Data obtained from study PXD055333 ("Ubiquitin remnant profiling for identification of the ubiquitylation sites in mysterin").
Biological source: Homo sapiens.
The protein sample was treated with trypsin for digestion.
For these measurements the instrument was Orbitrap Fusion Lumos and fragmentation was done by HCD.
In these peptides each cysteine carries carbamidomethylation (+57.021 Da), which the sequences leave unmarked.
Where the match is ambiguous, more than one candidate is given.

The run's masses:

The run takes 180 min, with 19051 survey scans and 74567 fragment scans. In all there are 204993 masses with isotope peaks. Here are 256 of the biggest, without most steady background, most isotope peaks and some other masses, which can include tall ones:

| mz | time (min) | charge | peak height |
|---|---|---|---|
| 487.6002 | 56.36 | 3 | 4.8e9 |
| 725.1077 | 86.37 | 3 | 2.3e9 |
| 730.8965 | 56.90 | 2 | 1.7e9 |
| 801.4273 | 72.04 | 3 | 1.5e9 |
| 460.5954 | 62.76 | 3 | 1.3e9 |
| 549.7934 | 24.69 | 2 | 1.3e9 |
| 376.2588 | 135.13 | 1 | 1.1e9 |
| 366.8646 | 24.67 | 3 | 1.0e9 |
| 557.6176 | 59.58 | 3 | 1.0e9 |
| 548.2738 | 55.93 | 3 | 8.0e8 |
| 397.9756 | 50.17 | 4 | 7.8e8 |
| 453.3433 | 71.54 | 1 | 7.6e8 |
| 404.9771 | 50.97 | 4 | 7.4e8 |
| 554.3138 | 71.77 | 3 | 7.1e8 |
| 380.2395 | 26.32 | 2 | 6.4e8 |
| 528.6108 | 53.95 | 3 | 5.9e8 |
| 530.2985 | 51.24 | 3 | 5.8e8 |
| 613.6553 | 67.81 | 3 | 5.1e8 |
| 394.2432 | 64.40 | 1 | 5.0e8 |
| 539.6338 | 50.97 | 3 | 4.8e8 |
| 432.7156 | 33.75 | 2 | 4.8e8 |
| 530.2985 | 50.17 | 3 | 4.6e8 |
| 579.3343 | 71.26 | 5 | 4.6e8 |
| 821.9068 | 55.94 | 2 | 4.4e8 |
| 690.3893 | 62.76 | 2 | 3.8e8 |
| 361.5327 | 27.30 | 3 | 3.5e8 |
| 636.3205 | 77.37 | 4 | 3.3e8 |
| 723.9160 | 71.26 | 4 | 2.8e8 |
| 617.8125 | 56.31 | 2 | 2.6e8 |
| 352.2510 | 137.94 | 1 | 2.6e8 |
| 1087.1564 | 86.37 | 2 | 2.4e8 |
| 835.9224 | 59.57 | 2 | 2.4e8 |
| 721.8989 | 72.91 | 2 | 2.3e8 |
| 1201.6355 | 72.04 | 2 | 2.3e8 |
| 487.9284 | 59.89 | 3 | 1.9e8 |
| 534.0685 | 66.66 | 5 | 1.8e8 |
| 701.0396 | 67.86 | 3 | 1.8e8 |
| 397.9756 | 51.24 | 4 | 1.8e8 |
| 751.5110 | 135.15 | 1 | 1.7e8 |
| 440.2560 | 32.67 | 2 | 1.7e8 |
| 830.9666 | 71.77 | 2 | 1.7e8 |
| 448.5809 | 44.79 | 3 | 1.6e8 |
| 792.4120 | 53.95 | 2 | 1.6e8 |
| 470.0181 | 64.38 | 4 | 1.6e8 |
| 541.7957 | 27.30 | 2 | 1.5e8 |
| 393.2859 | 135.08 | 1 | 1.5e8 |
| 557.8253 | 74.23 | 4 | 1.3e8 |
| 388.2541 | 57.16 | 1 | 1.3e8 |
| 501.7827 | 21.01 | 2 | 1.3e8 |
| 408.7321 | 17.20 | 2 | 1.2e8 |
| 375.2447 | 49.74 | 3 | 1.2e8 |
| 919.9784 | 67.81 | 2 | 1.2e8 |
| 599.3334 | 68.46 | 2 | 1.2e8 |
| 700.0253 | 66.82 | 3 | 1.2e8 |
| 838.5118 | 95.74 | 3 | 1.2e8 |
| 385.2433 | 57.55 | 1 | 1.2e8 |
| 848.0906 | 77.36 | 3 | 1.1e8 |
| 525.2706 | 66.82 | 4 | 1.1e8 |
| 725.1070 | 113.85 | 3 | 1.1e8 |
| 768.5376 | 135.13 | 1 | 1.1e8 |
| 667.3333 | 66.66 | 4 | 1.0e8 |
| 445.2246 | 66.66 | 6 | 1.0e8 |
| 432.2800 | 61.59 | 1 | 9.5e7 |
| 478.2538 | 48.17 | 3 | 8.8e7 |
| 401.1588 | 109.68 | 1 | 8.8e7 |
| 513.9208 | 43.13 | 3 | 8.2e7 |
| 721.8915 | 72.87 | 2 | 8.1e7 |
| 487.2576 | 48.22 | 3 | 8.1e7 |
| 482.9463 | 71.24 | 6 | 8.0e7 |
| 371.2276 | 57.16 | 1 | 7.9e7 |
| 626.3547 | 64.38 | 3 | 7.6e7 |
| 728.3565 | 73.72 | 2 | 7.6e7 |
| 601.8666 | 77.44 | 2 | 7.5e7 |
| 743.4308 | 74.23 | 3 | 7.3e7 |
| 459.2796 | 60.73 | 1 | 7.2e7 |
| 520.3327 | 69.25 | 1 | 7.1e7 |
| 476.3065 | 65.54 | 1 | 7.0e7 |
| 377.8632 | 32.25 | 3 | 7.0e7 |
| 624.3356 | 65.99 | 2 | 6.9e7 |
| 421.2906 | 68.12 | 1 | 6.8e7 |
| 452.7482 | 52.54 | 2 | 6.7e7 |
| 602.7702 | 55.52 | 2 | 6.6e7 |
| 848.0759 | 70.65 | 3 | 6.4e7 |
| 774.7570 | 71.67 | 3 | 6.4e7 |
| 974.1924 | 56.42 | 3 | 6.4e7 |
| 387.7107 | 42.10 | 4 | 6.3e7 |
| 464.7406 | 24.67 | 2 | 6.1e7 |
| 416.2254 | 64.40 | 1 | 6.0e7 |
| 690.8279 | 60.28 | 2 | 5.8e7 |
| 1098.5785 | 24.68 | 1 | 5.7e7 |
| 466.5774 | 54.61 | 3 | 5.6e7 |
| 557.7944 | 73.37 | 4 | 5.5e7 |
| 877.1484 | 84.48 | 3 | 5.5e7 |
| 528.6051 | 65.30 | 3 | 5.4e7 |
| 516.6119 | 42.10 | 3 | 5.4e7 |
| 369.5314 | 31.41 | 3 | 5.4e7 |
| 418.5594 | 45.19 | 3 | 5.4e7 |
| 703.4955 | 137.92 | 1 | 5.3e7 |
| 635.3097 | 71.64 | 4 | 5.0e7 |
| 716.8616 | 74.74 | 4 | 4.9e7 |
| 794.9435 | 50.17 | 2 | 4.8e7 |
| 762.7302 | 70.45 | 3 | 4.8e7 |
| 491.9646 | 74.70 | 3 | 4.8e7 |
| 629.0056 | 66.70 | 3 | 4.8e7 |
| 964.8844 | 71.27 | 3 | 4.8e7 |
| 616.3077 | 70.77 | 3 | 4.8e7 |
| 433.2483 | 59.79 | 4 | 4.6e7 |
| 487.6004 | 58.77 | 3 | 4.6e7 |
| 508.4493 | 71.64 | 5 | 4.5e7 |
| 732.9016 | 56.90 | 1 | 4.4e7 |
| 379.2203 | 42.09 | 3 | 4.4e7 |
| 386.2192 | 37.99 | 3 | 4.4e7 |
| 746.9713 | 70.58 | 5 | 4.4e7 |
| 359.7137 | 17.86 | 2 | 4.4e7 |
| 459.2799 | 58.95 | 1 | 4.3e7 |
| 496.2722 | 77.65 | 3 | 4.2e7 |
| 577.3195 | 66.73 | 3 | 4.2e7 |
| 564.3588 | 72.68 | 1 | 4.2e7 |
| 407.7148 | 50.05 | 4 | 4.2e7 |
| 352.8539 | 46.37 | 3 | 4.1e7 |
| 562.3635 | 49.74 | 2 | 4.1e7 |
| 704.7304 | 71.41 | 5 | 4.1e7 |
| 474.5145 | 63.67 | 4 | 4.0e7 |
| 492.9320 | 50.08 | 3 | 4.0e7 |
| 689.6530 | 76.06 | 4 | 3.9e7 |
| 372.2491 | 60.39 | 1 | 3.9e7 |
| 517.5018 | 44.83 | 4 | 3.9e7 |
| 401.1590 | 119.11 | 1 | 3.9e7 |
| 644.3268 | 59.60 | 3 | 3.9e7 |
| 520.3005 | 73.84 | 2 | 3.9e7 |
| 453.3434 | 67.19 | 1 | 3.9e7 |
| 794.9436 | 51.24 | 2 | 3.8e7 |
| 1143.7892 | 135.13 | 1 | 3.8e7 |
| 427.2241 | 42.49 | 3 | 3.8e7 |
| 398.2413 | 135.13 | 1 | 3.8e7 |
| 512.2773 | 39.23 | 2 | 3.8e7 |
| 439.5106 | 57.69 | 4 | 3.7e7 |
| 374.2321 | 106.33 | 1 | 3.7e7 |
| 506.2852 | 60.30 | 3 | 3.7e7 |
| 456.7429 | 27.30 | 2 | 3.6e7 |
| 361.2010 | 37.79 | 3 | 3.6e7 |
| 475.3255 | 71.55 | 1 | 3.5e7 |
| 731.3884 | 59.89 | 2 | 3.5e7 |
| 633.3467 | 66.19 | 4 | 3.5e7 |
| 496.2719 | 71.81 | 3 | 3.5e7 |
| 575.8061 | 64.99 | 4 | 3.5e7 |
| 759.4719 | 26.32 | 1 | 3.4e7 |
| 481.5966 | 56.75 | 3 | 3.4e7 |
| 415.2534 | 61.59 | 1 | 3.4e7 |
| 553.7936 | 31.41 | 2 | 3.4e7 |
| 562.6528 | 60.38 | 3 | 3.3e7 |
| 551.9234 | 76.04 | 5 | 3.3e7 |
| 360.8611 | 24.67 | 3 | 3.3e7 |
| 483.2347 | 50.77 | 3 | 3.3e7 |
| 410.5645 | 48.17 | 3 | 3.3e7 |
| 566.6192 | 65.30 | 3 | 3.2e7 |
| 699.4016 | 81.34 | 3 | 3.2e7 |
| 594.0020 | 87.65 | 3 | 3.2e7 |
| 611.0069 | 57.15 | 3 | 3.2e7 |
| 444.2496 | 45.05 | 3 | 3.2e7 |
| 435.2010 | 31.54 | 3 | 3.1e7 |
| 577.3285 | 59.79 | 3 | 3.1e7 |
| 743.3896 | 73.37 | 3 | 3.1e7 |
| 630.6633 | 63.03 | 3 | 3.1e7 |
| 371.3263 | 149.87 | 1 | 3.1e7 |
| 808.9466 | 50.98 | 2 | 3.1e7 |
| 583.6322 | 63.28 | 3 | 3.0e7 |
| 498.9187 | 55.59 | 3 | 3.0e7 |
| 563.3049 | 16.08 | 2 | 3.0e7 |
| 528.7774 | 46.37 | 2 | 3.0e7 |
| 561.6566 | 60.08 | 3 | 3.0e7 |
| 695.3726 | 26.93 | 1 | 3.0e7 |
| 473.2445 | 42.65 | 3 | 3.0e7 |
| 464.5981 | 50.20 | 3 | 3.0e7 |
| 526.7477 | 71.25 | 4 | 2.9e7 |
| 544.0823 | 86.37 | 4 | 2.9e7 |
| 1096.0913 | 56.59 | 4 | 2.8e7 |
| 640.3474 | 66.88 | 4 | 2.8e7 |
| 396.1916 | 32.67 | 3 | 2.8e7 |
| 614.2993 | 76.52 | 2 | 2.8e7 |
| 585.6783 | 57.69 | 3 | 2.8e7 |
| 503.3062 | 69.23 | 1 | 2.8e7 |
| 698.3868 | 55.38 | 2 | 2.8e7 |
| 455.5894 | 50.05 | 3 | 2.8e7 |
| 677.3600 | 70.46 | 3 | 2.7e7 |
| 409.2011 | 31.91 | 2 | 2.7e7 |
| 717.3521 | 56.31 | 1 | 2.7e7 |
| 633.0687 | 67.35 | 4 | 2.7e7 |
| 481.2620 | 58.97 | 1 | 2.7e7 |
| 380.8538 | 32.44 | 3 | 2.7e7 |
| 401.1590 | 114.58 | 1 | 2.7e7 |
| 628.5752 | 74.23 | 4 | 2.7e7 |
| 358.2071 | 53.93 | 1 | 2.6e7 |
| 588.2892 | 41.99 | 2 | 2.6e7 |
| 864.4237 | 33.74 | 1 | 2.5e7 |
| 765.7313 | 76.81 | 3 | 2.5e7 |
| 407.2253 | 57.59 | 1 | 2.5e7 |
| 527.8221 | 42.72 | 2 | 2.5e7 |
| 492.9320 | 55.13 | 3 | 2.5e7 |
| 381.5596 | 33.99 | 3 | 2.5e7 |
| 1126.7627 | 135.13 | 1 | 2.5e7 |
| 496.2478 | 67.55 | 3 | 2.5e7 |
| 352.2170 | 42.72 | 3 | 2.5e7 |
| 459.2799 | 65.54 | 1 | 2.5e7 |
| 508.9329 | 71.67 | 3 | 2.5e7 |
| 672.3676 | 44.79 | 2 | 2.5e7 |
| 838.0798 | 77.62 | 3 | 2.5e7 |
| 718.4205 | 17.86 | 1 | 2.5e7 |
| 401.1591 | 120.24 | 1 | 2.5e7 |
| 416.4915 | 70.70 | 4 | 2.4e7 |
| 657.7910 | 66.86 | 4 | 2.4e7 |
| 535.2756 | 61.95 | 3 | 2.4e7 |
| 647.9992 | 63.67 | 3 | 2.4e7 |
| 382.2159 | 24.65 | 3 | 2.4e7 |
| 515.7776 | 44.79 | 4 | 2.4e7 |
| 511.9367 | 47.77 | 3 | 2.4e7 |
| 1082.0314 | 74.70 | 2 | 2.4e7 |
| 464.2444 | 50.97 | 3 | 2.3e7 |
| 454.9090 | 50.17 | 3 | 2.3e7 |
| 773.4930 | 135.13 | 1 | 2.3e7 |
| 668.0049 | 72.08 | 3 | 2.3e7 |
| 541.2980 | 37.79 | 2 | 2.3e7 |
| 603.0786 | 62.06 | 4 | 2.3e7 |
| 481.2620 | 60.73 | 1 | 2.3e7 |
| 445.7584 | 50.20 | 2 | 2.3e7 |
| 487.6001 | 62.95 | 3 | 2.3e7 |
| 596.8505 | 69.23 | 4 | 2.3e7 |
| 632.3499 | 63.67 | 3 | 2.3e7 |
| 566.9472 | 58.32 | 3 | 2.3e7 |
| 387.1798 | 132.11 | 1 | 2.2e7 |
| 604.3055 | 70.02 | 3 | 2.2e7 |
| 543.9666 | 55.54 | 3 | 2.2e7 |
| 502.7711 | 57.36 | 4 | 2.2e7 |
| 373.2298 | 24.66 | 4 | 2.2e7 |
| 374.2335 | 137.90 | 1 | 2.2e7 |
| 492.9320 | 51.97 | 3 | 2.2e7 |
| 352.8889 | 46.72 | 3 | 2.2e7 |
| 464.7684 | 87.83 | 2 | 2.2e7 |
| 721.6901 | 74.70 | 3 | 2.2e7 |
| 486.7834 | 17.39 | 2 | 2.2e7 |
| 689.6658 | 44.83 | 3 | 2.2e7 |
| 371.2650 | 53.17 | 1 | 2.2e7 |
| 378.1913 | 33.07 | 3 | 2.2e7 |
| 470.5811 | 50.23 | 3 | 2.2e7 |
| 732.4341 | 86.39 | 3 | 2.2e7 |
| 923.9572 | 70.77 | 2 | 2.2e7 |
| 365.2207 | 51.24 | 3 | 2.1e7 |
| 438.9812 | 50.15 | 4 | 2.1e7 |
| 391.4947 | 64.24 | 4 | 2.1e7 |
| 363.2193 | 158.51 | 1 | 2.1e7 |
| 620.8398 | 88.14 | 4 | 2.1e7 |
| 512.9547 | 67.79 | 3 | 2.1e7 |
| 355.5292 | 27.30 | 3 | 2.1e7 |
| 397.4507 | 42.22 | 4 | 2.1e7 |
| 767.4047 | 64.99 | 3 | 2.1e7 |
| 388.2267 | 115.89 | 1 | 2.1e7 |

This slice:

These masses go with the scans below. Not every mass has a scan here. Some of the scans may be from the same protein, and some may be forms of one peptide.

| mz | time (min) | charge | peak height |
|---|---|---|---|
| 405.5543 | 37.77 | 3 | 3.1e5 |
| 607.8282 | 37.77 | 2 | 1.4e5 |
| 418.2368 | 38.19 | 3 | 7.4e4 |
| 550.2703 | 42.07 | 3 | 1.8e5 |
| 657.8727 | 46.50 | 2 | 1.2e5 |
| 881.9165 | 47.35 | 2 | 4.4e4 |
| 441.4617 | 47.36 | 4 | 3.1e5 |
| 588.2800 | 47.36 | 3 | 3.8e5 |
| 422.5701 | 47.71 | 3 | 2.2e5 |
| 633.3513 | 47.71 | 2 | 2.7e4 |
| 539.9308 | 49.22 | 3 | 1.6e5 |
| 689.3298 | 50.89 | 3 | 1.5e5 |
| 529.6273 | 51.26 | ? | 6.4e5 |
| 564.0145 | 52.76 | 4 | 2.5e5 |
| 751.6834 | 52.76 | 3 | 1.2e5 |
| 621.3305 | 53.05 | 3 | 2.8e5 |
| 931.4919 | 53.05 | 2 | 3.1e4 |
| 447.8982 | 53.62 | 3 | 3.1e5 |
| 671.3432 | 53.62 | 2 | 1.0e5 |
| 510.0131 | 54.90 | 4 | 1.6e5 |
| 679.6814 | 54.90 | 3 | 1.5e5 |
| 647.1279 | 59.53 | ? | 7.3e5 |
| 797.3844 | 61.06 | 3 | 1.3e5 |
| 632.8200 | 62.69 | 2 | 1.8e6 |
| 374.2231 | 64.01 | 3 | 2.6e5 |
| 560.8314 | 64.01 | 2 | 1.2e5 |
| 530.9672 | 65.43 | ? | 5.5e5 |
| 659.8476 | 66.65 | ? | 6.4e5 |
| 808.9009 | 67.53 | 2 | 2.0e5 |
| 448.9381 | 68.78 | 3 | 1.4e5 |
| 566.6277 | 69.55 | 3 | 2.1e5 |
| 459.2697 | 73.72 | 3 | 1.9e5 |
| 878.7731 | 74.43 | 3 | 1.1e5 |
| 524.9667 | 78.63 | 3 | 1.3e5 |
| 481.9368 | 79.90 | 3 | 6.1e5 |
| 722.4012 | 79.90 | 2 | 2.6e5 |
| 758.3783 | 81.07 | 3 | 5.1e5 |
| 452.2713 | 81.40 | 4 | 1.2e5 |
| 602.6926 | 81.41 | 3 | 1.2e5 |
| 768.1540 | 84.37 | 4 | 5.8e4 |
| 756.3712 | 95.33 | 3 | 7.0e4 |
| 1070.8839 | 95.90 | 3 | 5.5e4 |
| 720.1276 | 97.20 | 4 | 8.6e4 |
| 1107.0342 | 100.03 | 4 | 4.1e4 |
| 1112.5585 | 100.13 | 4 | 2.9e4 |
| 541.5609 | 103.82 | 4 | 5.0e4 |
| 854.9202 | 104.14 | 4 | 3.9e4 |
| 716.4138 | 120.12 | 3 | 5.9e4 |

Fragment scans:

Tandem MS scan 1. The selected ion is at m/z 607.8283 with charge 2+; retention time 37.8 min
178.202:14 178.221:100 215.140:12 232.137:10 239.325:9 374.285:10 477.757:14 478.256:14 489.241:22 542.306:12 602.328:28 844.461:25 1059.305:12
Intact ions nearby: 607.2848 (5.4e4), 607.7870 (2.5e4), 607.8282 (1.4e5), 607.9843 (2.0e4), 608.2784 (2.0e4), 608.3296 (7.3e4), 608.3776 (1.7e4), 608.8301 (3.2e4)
Peptide: ELQK(+114.04)LQEGR (high)
Interpreted peaks:
232.137 y2 +GR
489.241 y4 +QE
602.328 y5 +L
844.461 y6 +K(+114.04)
477.757 y7-H2O++
478.256 y7-NH3++
215.140 a2

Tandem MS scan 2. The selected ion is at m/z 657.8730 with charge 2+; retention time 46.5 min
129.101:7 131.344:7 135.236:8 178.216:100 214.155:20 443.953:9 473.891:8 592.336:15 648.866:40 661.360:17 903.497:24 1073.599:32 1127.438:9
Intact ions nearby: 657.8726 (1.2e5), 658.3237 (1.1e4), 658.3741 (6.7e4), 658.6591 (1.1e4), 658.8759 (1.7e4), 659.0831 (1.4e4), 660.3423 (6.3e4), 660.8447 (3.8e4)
Peptide: QIGLK(+114.04)NEASLK (fairly high)
Interpreted peaks:
661.360 y6
903.497 y7 +K(+114.04)
1073.599 y9 +GL
129.101 y1-H2O
214.155 a2
648.866 precursor-H2O++

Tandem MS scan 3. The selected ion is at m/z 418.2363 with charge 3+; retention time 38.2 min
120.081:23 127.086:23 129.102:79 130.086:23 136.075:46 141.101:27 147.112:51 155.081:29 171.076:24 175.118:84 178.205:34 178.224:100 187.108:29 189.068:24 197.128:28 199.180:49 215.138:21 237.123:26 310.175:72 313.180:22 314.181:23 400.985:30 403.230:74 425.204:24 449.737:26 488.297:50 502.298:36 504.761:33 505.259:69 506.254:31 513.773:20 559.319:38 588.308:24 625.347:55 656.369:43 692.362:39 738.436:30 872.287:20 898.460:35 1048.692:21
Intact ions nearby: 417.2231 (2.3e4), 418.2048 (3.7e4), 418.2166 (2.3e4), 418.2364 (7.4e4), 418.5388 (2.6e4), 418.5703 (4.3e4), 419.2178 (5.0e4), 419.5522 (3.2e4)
Peptide: LLQCLHAK(+114.04)R (high)
Interpreted peaks:
175.118 y1 +R
488.297 y3 +AK(+114.04)
625.347 y4 +H
313.180 y4++
738.436 y5 +L
898.460 y6 +C
449.737 y6++
513.773 y7++ +Q
505.259 y7-NH3++
199.180 a2

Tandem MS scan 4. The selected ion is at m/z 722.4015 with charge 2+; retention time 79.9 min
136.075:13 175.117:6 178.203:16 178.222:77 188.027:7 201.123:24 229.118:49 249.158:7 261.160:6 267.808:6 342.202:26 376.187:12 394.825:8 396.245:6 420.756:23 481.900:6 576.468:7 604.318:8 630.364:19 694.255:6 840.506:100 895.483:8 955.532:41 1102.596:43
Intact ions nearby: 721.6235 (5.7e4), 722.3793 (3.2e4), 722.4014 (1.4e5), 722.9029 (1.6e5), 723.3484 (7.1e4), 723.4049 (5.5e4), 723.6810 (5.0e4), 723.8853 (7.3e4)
Peptide: DLLFDPLGGVK(+114.04)R (high)
Interpreted peaks:
175.117 y1 +R
630.364 y5
840.506 y7 +PL
420.756 y7++
955.532 y8 +D
1102.596 y9 +F
229.118 b2 +DL
342.202 b3 +L
201.123 a2
261.160 int. LF
376.187 int. LFD

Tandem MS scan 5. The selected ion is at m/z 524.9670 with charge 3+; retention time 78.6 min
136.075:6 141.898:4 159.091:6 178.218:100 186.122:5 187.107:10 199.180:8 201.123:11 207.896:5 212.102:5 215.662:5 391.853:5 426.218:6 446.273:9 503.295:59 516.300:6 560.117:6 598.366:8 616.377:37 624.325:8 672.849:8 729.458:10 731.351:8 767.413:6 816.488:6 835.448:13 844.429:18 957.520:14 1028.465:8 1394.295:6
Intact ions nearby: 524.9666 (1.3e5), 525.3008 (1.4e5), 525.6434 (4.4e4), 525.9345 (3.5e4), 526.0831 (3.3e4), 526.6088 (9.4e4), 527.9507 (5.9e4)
Peptide: SAK(+114.04)SWGLILGTLGR (fairly high)
Interpreted peaks:
446.273 y4
503.295 y5 +G
616.377 y6 +L
729.458 y7 +I
731.351 b6
844.429 b7 +L
957.520 b8 +I
598.366 y6-H2O
159.091 imm. W

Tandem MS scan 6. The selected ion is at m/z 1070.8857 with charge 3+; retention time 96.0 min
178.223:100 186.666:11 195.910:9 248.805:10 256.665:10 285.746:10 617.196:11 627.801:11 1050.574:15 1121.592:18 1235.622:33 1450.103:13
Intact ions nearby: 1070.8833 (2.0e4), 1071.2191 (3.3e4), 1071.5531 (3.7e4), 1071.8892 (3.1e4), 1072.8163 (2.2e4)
Peptide: SGLAIVSQHDLDQLQADAINAFGESLQK(+114.04)K (low); or SGLAIVSQHDLDQLQADAINAFGESLQKK(+114.04) (very low)
Same sequence; the site is what is uncertain.
Interpreted peaks for the first candidate:
1050.574 y8
1235.622 y10 +NA
1121.592 b11

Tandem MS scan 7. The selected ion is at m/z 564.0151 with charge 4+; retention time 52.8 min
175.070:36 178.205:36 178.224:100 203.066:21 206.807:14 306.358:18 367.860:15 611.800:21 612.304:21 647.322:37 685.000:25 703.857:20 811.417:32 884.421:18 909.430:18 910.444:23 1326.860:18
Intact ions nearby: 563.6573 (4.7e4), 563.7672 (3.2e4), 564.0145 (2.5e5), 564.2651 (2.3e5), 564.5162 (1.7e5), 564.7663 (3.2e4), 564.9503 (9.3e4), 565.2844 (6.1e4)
Peptide: DSPSVCSNLAAK(+114.04)HSFYNNK (fairly high)
Interpreted peaks:
909.430 y7
611.800 y9++ +AK(+114.04)
647.322 y10++ +A
703.857 y11++ +L
884.421 y14++ +CSN
203.066 b2 +DS
175.070 a2
612.304 y9++ 13C

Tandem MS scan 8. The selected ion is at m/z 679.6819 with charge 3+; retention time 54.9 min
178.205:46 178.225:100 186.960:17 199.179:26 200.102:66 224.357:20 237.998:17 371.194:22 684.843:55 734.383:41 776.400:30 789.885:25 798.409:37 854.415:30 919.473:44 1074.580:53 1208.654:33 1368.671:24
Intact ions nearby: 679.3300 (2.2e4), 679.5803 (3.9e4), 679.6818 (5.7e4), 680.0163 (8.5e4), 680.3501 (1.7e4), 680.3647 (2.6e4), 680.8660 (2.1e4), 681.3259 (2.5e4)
Peptide: AQIEQVIANCEHK(+114.04)NLR (fairly high)
Interpreted peaks:
1368.671 y10
684.843 y10++
734.383 y11++ +V
798.409 y12++ +Q
919.473 y14++ +IE
200.102 b2 +AQ
789.885 y12-NH3++
854.415 y13-NH3++
371.194 int. QIE

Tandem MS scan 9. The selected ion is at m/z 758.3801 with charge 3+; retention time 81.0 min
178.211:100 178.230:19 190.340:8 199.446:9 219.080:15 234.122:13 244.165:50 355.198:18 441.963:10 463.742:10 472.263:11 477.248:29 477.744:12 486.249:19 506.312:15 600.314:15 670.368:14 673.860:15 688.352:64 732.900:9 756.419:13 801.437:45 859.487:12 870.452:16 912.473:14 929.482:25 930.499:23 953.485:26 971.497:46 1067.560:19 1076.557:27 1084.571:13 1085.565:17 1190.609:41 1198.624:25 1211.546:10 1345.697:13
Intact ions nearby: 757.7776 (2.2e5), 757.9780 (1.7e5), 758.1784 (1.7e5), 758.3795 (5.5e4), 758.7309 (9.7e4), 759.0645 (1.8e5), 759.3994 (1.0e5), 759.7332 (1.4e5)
Peptide: unassigned

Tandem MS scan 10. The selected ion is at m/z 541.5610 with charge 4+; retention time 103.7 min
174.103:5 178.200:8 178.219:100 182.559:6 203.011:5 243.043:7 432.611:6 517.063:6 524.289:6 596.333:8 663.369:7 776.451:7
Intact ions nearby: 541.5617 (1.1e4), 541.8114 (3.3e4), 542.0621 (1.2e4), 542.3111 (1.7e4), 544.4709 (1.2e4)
Peptide: HGPLALVDKLM(+15.99)PVIMIIMR (low)
Interpreted peaks:
663.369 y5
776.451 y6 +I
596.333 b11++

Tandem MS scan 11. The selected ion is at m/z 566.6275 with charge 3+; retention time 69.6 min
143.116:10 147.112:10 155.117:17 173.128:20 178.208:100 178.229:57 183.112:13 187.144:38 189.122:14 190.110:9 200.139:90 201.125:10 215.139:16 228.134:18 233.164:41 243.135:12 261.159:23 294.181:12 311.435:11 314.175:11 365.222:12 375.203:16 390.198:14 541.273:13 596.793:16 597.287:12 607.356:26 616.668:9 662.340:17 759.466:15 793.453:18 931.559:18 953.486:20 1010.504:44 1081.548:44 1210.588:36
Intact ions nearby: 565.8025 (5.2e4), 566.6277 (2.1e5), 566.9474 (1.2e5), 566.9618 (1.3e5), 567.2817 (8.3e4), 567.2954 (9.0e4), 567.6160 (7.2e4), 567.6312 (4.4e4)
Peptide: NLFIEAGCSVK(+114.04)AFK (high)
Interpreted peaks:
147.112 y1 +K
294.181 y2 +F
365.222 y3 +A
183.112 y3++
607.356 y4 +K(+114.04)
793.453 y6 +SV
953.486 y7 +C
1010.504 y8 +G
1081.548 y9 +A
541.273 y9++
1210.588 y10 +E
662.340 y11++ +I
228.134 b2 +NL
375.203 b3 +F
596.793 y10-H2O++
597.287 y10-NH3++
200.139 a2
215.139 int. IE-CO
233.164 int. LF-CO
243.135 int. IE
261.159 int. LF

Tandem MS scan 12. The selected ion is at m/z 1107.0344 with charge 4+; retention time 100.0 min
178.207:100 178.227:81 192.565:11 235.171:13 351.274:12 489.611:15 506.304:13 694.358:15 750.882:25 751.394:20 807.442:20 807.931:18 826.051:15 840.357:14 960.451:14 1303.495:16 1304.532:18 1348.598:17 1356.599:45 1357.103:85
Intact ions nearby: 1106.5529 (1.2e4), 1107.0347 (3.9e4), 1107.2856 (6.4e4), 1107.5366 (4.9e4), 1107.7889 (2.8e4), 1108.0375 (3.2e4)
Peptide: none found

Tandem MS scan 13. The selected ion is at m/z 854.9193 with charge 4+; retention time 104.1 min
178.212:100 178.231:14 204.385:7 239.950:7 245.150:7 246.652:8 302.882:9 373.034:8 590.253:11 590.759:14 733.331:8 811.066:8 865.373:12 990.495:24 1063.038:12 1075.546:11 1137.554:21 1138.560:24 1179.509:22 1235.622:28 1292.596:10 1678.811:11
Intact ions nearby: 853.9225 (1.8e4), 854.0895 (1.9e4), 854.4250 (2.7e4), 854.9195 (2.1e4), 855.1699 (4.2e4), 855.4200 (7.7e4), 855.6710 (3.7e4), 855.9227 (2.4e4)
Peptide: AVDQHNAEAQDIFGK(+114.04)NLNSLFNNMEELIK (low)
Interpreted peaks:
990.495 y8
1137.554 y9 +F
1063.038 y17++
865.373 b8
1179.509 b11 +AQD
590.253 b11++
1292.596 b12 +I
590.759 b11++ 13C
1138.560 y9 13C

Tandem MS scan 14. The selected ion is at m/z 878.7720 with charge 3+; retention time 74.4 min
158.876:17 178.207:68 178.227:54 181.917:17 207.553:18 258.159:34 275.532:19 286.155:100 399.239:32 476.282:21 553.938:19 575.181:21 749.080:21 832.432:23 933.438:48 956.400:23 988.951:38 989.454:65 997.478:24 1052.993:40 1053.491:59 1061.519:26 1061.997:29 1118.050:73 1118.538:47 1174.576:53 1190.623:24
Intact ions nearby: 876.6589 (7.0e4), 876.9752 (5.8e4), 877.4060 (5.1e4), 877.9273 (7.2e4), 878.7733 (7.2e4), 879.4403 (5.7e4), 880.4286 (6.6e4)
Peptide: VWLLQQYSGMTHEDIVQESK(+114.04)K selected as M+1 (medium); or VWLLQQYSGMTHEDIVQESKK(+114.04) selected as M+1 (very low)
Same sequence; the site is what is uncertain.
Interpreted peaks for the first candidate:
476.282 y3 +SK(+114.04)K
933.438 y15++
1174.576 y19++
286.155 b2 +VW
399.239 b3 +L
988.951 y16-NH3++
1052.993 y17-NH3++
258.159 a2
989.454 y16-NH3++ 13C
1053.491 y17-NH3++ 13C

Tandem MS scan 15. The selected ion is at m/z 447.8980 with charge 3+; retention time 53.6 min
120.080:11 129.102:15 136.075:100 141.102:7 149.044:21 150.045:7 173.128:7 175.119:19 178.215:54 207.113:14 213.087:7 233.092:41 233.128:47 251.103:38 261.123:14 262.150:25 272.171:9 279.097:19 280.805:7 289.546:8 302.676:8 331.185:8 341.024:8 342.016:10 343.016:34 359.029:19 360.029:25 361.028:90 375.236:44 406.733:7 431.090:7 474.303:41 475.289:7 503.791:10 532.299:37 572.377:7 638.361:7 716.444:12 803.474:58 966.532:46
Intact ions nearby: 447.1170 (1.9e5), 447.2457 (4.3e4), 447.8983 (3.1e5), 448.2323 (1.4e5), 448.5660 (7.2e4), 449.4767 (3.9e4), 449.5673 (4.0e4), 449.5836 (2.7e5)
Peptide: YDPYSK(+114.04)VLSR (high)
Interpreted peaks:
175.119 y1 +R
262.150 y2 +S
375.236 y3 +L
474.303 y4 +V
716.444 y5 +K(+114.04)
803.474 y6 +S
966.532 y7 +Y
532.299 y8++ +P
279.097 b2 +YD
251.103 a2
213.087 int. DP
233.128 int. PY-CO
261.123 int. PY
136.075 imm. Y

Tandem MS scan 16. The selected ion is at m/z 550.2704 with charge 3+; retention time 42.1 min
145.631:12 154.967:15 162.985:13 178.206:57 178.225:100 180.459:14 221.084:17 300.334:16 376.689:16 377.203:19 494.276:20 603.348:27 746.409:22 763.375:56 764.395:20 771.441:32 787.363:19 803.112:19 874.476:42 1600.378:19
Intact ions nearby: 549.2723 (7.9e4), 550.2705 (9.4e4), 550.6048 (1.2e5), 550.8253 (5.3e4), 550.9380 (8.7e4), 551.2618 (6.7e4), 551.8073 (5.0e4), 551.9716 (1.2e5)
Peptide: GTK(+114.04)DSPSVCSNLAAK (low)
Interpreted peaks:
603.348 y6
763.375 y7 +C
787.363 b7

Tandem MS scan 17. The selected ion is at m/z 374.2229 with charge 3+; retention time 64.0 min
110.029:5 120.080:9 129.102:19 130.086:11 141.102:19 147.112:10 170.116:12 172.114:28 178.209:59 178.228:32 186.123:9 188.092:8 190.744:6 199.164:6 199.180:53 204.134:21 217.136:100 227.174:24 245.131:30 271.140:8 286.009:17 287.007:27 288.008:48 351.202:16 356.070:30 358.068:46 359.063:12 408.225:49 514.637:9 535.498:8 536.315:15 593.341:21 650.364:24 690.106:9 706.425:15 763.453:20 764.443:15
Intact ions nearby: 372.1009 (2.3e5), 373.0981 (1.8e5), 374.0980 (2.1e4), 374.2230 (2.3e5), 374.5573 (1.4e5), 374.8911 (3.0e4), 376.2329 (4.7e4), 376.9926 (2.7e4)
Peptide: MLLLK(+114.04)GFGK (high)
Interpreted peaks:
147.112 y1 +K
204.134 y2 +G
351.202 y3 +F
408.225 y4 +G
650.364 y5 +K(+114.04)
763.453 y6 +L
245.131 b2 +ML
129.102 y1-H2O
130.086 y1-NH3
186.123 y2-H2O
217.136 a2
120.080 imm. F

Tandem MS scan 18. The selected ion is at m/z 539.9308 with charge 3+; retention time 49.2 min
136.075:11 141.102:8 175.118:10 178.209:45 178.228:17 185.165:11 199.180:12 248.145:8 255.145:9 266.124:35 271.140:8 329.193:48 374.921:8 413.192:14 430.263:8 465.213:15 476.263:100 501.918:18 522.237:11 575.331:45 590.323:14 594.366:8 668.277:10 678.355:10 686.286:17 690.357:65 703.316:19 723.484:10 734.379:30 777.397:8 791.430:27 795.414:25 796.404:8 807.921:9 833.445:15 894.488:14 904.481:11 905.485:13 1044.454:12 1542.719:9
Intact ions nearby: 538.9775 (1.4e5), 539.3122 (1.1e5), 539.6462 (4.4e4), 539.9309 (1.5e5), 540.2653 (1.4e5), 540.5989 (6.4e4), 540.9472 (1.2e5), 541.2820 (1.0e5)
Peptide: HQFGTDK(+114.04)DVFGPR (high)
Interpreted peaks:
175.118 y1 +R
329.193 y3 +GP
476.263 y4 +F
575.331 y5 +V
690.357 y6 +D
266.124 b2 +HQ
413.192 b3 +F
686.286 b6 +GTD
522.237 b8++ +K(+114.04)D
255.145 y2-NH3
668.277 b6-H2O

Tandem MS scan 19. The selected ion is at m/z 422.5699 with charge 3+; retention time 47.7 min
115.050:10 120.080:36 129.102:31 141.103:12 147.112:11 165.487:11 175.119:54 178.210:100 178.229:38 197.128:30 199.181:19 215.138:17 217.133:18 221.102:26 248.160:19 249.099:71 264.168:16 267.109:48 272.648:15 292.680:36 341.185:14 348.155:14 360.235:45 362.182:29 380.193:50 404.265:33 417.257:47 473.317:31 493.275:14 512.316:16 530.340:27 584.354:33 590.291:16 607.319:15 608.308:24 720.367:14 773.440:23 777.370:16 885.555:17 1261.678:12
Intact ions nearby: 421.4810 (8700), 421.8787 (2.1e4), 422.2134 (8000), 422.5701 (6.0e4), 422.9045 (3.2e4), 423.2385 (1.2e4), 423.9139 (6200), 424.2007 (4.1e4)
Peptide: EHLLDQLK(+114.04)R (high)
Interpreted peaks:
175.119 y1 +R
417.257 y2 +K(+114.04)
530.340 y3 +L
267.109 b2 +EH
380.193 b3 +L
493.275 b4 +L
608.308 b5 +D
249.099 b2-H2O
362.182 b3-H2O
590.291 b5-H2O

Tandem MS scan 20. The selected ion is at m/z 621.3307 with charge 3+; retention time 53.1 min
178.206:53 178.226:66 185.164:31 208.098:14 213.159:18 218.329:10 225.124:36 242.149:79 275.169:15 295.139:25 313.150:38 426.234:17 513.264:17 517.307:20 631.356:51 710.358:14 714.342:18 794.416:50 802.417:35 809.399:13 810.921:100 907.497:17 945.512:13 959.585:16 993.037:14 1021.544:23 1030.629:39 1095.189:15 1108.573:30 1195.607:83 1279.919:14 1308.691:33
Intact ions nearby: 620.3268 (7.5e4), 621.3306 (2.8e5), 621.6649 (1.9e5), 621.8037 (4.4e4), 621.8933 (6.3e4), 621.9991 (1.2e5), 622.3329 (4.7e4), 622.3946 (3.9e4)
Peptide: LQPSQLSSNLYNK(+114.04)QK (high)
Interpreted peaks:
275.169 y2 +QK
517.307 y3 +K(+114.04)
631.356 y4 +N
794.416 y5 +Y
907.497 y6 +L
1021.544 y7 +N
1108.573 y8 +S
1195.607 y9 +S
1308.691 y10 +L
810.921 y13++ +PSQ
242.149 b2 +LQ
426.234 b4 +PS
710.358 y11-NH3++
225.124 b2-NH3
295.139 int. QPS-H2O
313.150 int. QPS
513.264 int. PSQLS

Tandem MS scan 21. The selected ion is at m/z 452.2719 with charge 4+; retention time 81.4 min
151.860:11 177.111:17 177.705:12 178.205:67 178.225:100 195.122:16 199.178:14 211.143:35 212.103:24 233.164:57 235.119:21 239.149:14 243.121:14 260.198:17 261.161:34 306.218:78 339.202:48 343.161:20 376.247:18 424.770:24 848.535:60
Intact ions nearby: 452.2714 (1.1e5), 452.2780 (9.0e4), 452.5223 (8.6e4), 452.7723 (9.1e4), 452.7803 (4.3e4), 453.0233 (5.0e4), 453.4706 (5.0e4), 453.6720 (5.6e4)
Peptide: FILDNLK(+114.04)PHLVAALK (fairly high)
Interpreted peaks:
260.198 y2 +LK
376.247 y7++
848.535 y8 +P
424.770 y8++
261.161 b2 +FI
233.164 a2
343.161 int. LDN

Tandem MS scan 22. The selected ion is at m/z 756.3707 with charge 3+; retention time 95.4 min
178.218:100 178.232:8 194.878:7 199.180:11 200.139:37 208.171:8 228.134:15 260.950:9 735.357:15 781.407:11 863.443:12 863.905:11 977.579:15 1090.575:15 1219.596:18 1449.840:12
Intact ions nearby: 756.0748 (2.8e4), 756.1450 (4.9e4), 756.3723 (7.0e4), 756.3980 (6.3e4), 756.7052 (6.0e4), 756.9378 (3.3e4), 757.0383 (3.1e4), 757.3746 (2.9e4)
Peptide: NLNSLFNNMEELIK(+114.04)DGSSK (low)
Interpreted peaks:
735.357 y6
1090.575 y9 +ELI
1219.596 y10 +E
228.134 b2 +NL
200.139 a2

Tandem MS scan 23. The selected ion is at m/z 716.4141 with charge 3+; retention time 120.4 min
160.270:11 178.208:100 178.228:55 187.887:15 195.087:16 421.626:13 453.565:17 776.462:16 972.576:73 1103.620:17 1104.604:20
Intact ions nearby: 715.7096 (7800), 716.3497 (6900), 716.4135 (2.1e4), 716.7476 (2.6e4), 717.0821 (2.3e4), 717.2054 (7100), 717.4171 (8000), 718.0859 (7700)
Peptide: HGPLALVDKLMPVIMIIMR (low)
Interpreted peaks:
776.462 y6
972.576 y8 +PV
1103.620 y9 +M
195.087 b2 +HG

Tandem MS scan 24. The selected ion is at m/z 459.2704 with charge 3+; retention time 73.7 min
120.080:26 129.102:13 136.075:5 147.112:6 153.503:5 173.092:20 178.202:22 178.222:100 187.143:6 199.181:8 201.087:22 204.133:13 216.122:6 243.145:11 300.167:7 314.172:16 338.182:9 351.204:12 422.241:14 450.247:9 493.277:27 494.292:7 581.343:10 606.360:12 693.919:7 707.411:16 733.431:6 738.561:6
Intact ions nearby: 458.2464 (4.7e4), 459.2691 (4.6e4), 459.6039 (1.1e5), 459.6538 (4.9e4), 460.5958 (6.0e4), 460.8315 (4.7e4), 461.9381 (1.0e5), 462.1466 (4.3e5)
Peptide: AELLK(+114.04)TLAAFGK (high)
Interpreted peaks:
147.112 y1 +K
204.133 y2 +G
351.204 y3 +F
422.241 y4 +A
493.277 y5 +A
606.360 y6 +L
707.411 y7 +T
201.087 b2 +AE
314.172 b3 +L
129.102 y1-H2O
173.092 a2
120.080 imm. F

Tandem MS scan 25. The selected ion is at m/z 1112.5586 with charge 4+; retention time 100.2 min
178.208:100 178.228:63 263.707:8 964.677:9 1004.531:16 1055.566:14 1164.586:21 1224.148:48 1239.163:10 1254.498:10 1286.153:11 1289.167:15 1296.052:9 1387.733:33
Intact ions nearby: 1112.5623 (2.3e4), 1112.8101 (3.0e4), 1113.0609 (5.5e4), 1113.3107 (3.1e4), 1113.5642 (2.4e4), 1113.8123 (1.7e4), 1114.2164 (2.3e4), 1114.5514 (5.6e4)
Peptide: NPFHLELALEYWCPTEPLQTPTIMGSYLGVAHQRPPQR (low)
Interpreted peaks:
1004.531 y18++
1224.148 y22++
1387.733 y25++ +PTE
1164.586 b10

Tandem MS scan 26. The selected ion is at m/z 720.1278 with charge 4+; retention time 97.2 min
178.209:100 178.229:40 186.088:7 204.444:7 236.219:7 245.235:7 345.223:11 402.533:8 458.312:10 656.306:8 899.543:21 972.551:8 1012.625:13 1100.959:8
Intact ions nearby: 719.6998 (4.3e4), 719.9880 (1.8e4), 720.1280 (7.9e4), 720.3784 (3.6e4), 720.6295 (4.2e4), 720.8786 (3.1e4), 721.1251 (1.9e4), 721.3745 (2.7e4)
Peptide: CSLALPHDESVTQLGQELAQK(+114.04)LGLR (low)
Interpreted peaks:
345.223 y3 +GLR
458.312 y4 +L
899.543 y7 +AQK(+114.04)
1012.625 y8 +L

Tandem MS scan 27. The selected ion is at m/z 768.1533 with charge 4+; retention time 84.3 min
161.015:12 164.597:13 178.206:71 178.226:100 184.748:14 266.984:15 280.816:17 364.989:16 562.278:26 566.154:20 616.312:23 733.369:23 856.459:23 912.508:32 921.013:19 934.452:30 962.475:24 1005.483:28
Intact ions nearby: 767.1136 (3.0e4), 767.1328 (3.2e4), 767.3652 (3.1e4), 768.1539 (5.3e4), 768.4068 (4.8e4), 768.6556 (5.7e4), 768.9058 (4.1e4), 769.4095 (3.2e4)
Peptide: FFSHTLTQILTHSPVLK(+114.04)ASDAVQMQR (low)
Interpreted peaks:
562.278 y4
934.452 y8
1005.483 y9 +A
733.369 b6
962.475 b8 +TQ

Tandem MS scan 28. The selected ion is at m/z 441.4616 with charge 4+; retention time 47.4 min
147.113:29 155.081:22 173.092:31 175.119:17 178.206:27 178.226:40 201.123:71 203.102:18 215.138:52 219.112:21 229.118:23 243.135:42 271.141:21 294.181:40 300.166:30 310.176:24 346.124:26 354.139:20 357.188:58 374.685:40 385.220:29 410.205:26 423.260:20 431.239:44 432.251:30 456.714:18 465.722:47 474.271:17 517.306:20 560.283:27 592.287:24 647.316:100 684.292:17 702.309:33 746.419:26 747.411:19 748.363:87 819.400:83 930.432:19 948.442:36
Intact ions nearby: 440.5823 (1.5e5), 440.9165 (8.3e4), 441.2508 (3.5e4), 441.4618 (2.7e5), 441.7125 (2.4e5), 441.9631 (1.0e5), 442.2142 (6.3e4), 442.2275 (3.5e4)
Peptide: NK(+114.04)TEDLEATSEHFK (high)
Interpreted peaks:
147.113 y1 +K
294.181 y2 +F
431.239 y3 +H
560.283 y4 +E
647.316 y5 +S
748.363 y6 +T
374.685 y6++
819.400 y7 +A
410.205 y7++
948.442 y8 +E
357.188 b2 +NK(+114.04)
702.309 b5 +TED
930.432 y8-H2O
465.722 y8-H2O++
684.292 b5-H2O
155.081 int. AT-H2O
173.092 int. AT
201.123 int. DL-CO
215.138 int. LE-CO
229.118 int. DL
243.135 int. LE
346.124 int. TED
354.139 int. SEH

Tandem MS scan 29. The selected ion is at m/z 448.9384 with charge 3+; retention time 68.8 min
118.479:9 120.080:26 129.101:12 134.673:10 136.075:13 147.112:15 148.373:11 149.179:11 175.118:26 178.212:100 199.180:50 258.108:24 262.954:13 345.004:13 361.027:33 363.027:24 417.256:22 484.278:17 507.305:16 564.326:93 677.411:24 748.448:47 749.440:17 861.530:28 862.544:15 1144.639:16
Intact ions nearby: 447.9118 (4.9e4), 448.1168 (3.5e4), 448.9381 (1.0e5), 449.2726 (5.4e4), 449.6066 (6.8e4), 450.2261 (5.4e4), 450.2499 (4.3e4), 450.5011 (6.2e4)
Peptide: IIQELAIFK(+114.04)R (high)
Interpreted peaks:
175.118 y1 +R
417.256 y2 +K(+114.04)
564.326 y3 +F
677.411 y4 +I
748.448 y5 +A
861.530 y6 +L
484.278 b4
199.180 a2
258.108 int. QE
120.080 imm. F

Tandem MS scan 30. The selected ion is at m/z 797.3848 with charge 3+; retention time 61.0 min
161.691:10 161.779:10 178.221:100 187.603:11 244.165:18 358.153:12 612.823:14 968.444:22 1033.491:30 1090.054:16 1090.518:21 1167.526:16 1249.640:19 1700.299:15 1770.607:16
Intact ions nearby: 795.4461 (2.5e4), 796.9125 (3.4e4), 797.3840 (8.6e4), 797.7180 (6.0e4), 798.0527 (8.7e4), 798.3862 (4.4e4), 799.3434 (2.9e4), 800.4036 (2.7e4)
Peptide: NPLAATHEFK(+114.04)QACQLCYPK (low)
Interpreted peaks:
244.165 y2 +PK
968.444 y7
1167.526 y9 +QA
1033.491 y16++

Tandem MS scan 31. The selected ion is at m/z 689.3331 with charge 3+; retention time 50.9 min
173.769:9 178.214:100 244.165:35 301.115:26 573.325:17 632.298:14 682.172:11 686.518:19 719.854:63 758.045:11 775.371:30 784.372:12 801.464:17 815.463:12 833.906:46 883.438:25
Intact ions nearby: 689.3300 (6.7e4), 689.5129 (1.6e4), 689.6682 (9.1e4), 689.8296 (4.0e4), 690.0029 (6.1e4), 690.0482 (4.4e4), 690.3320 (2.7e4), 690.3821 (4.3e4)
Peptide: N(+0.98)GQVVEPDK(+114.04)DLKYCSAK (medium)
Interpreted peaks:
784.372 y12++
833.906 y13++ +V
883.438 y14++ +V
301.115 b3 +N(+0.98)GQ
719.854 b12++
775.371 y12-H2O++

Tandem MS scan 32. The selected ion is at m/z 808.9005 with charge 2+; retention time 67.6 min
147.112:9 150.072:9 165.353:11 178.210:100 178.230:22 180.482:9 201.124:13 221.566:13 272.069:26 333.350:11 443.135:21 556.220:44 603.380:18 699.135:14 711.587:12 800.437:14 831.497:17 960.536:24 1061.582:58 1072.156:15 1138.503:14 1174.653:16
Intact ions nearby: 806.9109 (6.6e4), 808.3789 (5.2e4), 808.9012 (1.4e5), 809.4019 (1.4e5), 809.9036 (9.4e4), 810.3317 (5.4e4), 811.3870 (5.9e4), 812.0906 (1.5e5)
Peptide: (-17.03)-QCGNLTEDLK(+114.04)TIK (high)
Interpreted peaks:
147.112 y1 +K
603.380 y4 +K(+114.04)TI
831.497 y6 +DL
960.536 y7 +E
1061.582 y8 +T
1174.653 y9 +L
272.069 b2 +(-17.03)-QC
443.135 b4 +GN
556.220 b5 +L

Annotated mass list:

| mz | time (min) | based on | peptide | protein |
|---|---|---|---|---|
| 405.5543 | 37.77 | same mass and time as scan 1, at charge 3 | ELQK(+114.04)LQEGR | FANCA |
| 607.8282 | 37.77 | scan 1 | ELQK(+114.04)LQEGR | FANCA |
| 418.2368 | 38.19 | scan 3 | LLQCLHAK(+114.04)R | NUP205 |
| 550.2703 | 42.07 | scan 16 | GTK(+114.04)DSPSVCSNLAAK (uncertain) | ZC3H7B, if the peptide is right |
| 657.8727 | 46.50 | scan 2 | QIGLK(+114.04)NEASLK | SACS |
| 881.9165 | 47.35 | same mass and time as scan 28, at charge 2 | NK(+114.04)TEDLEATSEHFK | VAMP8 |
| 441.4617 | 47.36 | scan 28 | NK(+114.04)TEDLEATSEHFK | VAMP8 |
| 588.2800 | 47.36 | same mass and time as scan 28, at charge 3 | NK(+114.04)TEDLEATSEHFK | VAMP8 |
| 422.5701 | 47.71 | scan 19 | EHLLDQLK(+114.04)R | KIF11 |
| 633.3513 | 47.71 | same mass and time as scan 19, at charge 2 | EHLLDQLK(+114.04)R | KIF11 |
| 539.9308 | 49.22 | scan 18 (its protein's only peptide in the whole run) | HQFGTDK(+114.04)DVFGPR | SCAF4 (rests on one peptide) |
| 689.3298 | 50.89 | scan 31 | N(+0.98)GQVVEPDK(+114.04)DLKYCSAK (uncertain) | ZC3H7B, if the peptide is right |
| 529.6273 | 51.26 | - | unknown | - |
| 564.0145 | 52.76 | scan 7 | DSPSVCSNLAAK(+114.04)HSFYNNK | ZC3H7B |
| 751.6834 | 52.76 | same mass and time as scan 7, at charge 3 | DSPSVCSNLAAK(+114.04)HSFYNNK | ZC3H7B |
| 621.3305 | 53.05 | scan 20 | LQPSQLSSNLYNK(+114.04)QK | SACS |
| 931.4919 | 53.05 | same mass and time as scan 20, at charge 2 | LQPSQLSSNLYNK(+114.04)QK | SACS |
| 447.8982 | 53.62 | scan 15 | YDPYSK(+114.04)VLSR | DPH1 |
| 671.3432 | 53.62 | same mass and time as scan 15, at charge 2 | YDPYSK(+114.04)VLSR | DPH1 |
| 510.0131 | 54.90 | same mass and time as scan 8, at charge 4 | AQIEQVIANCEHK(+114.04)NLR | NUP205 |
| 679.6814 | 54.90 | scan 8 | AQIEQVIANCEHK(+114.04)NLR | NUP205 |
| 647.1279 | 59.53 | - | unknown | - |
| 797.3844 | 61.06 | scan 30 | NPLAATHEFK(+114.04)QACQLCYPK (uncertain) | ZC3H7B, if the peptide is right |
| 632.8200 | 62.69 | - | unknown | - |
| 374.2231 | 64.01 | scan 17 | MLLLK(+114.04)GFGK | PNPO |
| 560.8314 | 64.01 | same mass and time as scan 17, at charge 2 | MLLLK(+114.04)GFGK | PNPO |
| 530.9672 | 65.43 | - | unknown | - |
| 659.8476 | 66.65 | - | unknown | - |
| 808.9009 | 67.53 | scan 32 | (-17.03)-QCGNLTEDLK(+114.04)TIK | KIF11 |
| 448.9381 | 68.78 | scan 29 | IIQELAIFK(+114.04)R | SACS |
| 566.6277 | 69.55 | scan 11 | NLFIEAGCSVK(+114.04)AFK | PTBP3 |
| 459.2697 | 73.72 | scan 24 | AELLK(+114.04)TLAAFGK | NUP205 |
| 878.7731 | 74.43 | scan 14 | VWLLQQYSGMTHEDIVQESK(+114.04)K selected as M+1 (site uncertain) | ZC3H7B |
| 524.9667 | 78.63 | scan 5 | SAK(+114.04)SWGLILGTLGR | DPH1 |
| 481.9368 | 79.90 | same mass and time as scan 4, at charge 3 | DLLFDPLGGVK(+114.04)R | ZC3H7B |
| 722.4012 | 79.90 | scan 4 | DLLFDPLGGVK(+114.04)R | ZC3H7B |
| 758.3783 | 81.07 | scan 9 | unknown | - |
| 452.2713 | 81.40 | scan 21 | FILDNLK(+114.04)PHLVAALK | SACS |
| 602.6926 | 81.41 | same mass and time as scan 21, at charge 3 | FILDNLK(+114.04)PHLVAALK | SACS |
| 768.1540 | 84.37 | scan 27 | FFSHTLTQILTHSPVLK(+114.04)ASDAVQMQR (uncertain) | FANCA, if the peptide is right |
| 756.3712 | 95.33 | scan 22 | NLNSLFNNMEELIK(+114.04)DGSSK (uncertain) | KIF11, if the peptide is right |
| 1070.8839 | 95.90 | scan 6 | SGLAIVSQHDLDQLQADAINAFGESLQK(+114.04)K (uncertain) | NUP205, if the peptide is right |
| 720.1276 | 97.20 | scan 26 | CSLALPHDESVTQLGQELAQK(+114.04)LGLR (uncertain) | ZC3H7B, if the peptide is right |
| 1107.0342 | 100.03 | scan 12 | unknown | - |
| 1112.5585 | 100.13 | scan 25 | NPFHLELALEYWCPTEPLQTPTIMGSYLGVAHQRPPQR (uncertain) | NUP205, if the peptide is right |
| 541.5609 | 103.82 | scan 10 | HGPLALVDKLM(+15.99)PVIMIIMR (uncertain) | GFPT1, if the peptide is right |
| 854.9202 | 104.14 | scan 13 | AVDQHNAEAQDIFGK(+114.04)NLNSLFNNMEELIK (uncertain) | KIF11, if the peptide is right |
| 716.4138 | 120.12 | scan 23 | HGPLALVDKLMPVIMIIMR (uncertain) | GFPT1, if the peptide is right |

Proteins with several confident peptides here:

- Scans 2, 20, 21 and 29: 4 peptides of Sacsin (SACS, Q9NZJ4). These scans cover residues 277-291, 708-722, 920-929 and 1089-1099 of its 4579 residues.
- Scans 3, 8 and 24: 3 peptides of Nuclear pore complex protein Nup205 (NUP205, Q92621). These scans cover residues 644-655, 1207-1222 and 1272-1280 of its 2012 residues. Scans 6 and 25 may belong here too.
- Scans 4, 7 and 14: 3 peptides of Zinc finger CCCH domain-containing protein 7B (ZC3H7B, Q9UGR2). These scans cover residues 523-534, 571-589 and 642-662 of its 977 residues. Scans 16, 26, 30 and 31 may belong here too.
- Scans 5 and 15: 2 peptides of 2-(3-amino-3-carboxypropyl)histidine synthase subunit 1 (DPH1, Q9BZG8). These scans cover residues 251-260 and 281-294 of its 438 residues.
- Scans 19 and 32: 2 peptides of Kinesin-like protein KIF11 (KIF11, P52732). These scans cover residues 703-715 and 945-953 of its 1056 residues. Scans 13 and 22 may belong here too.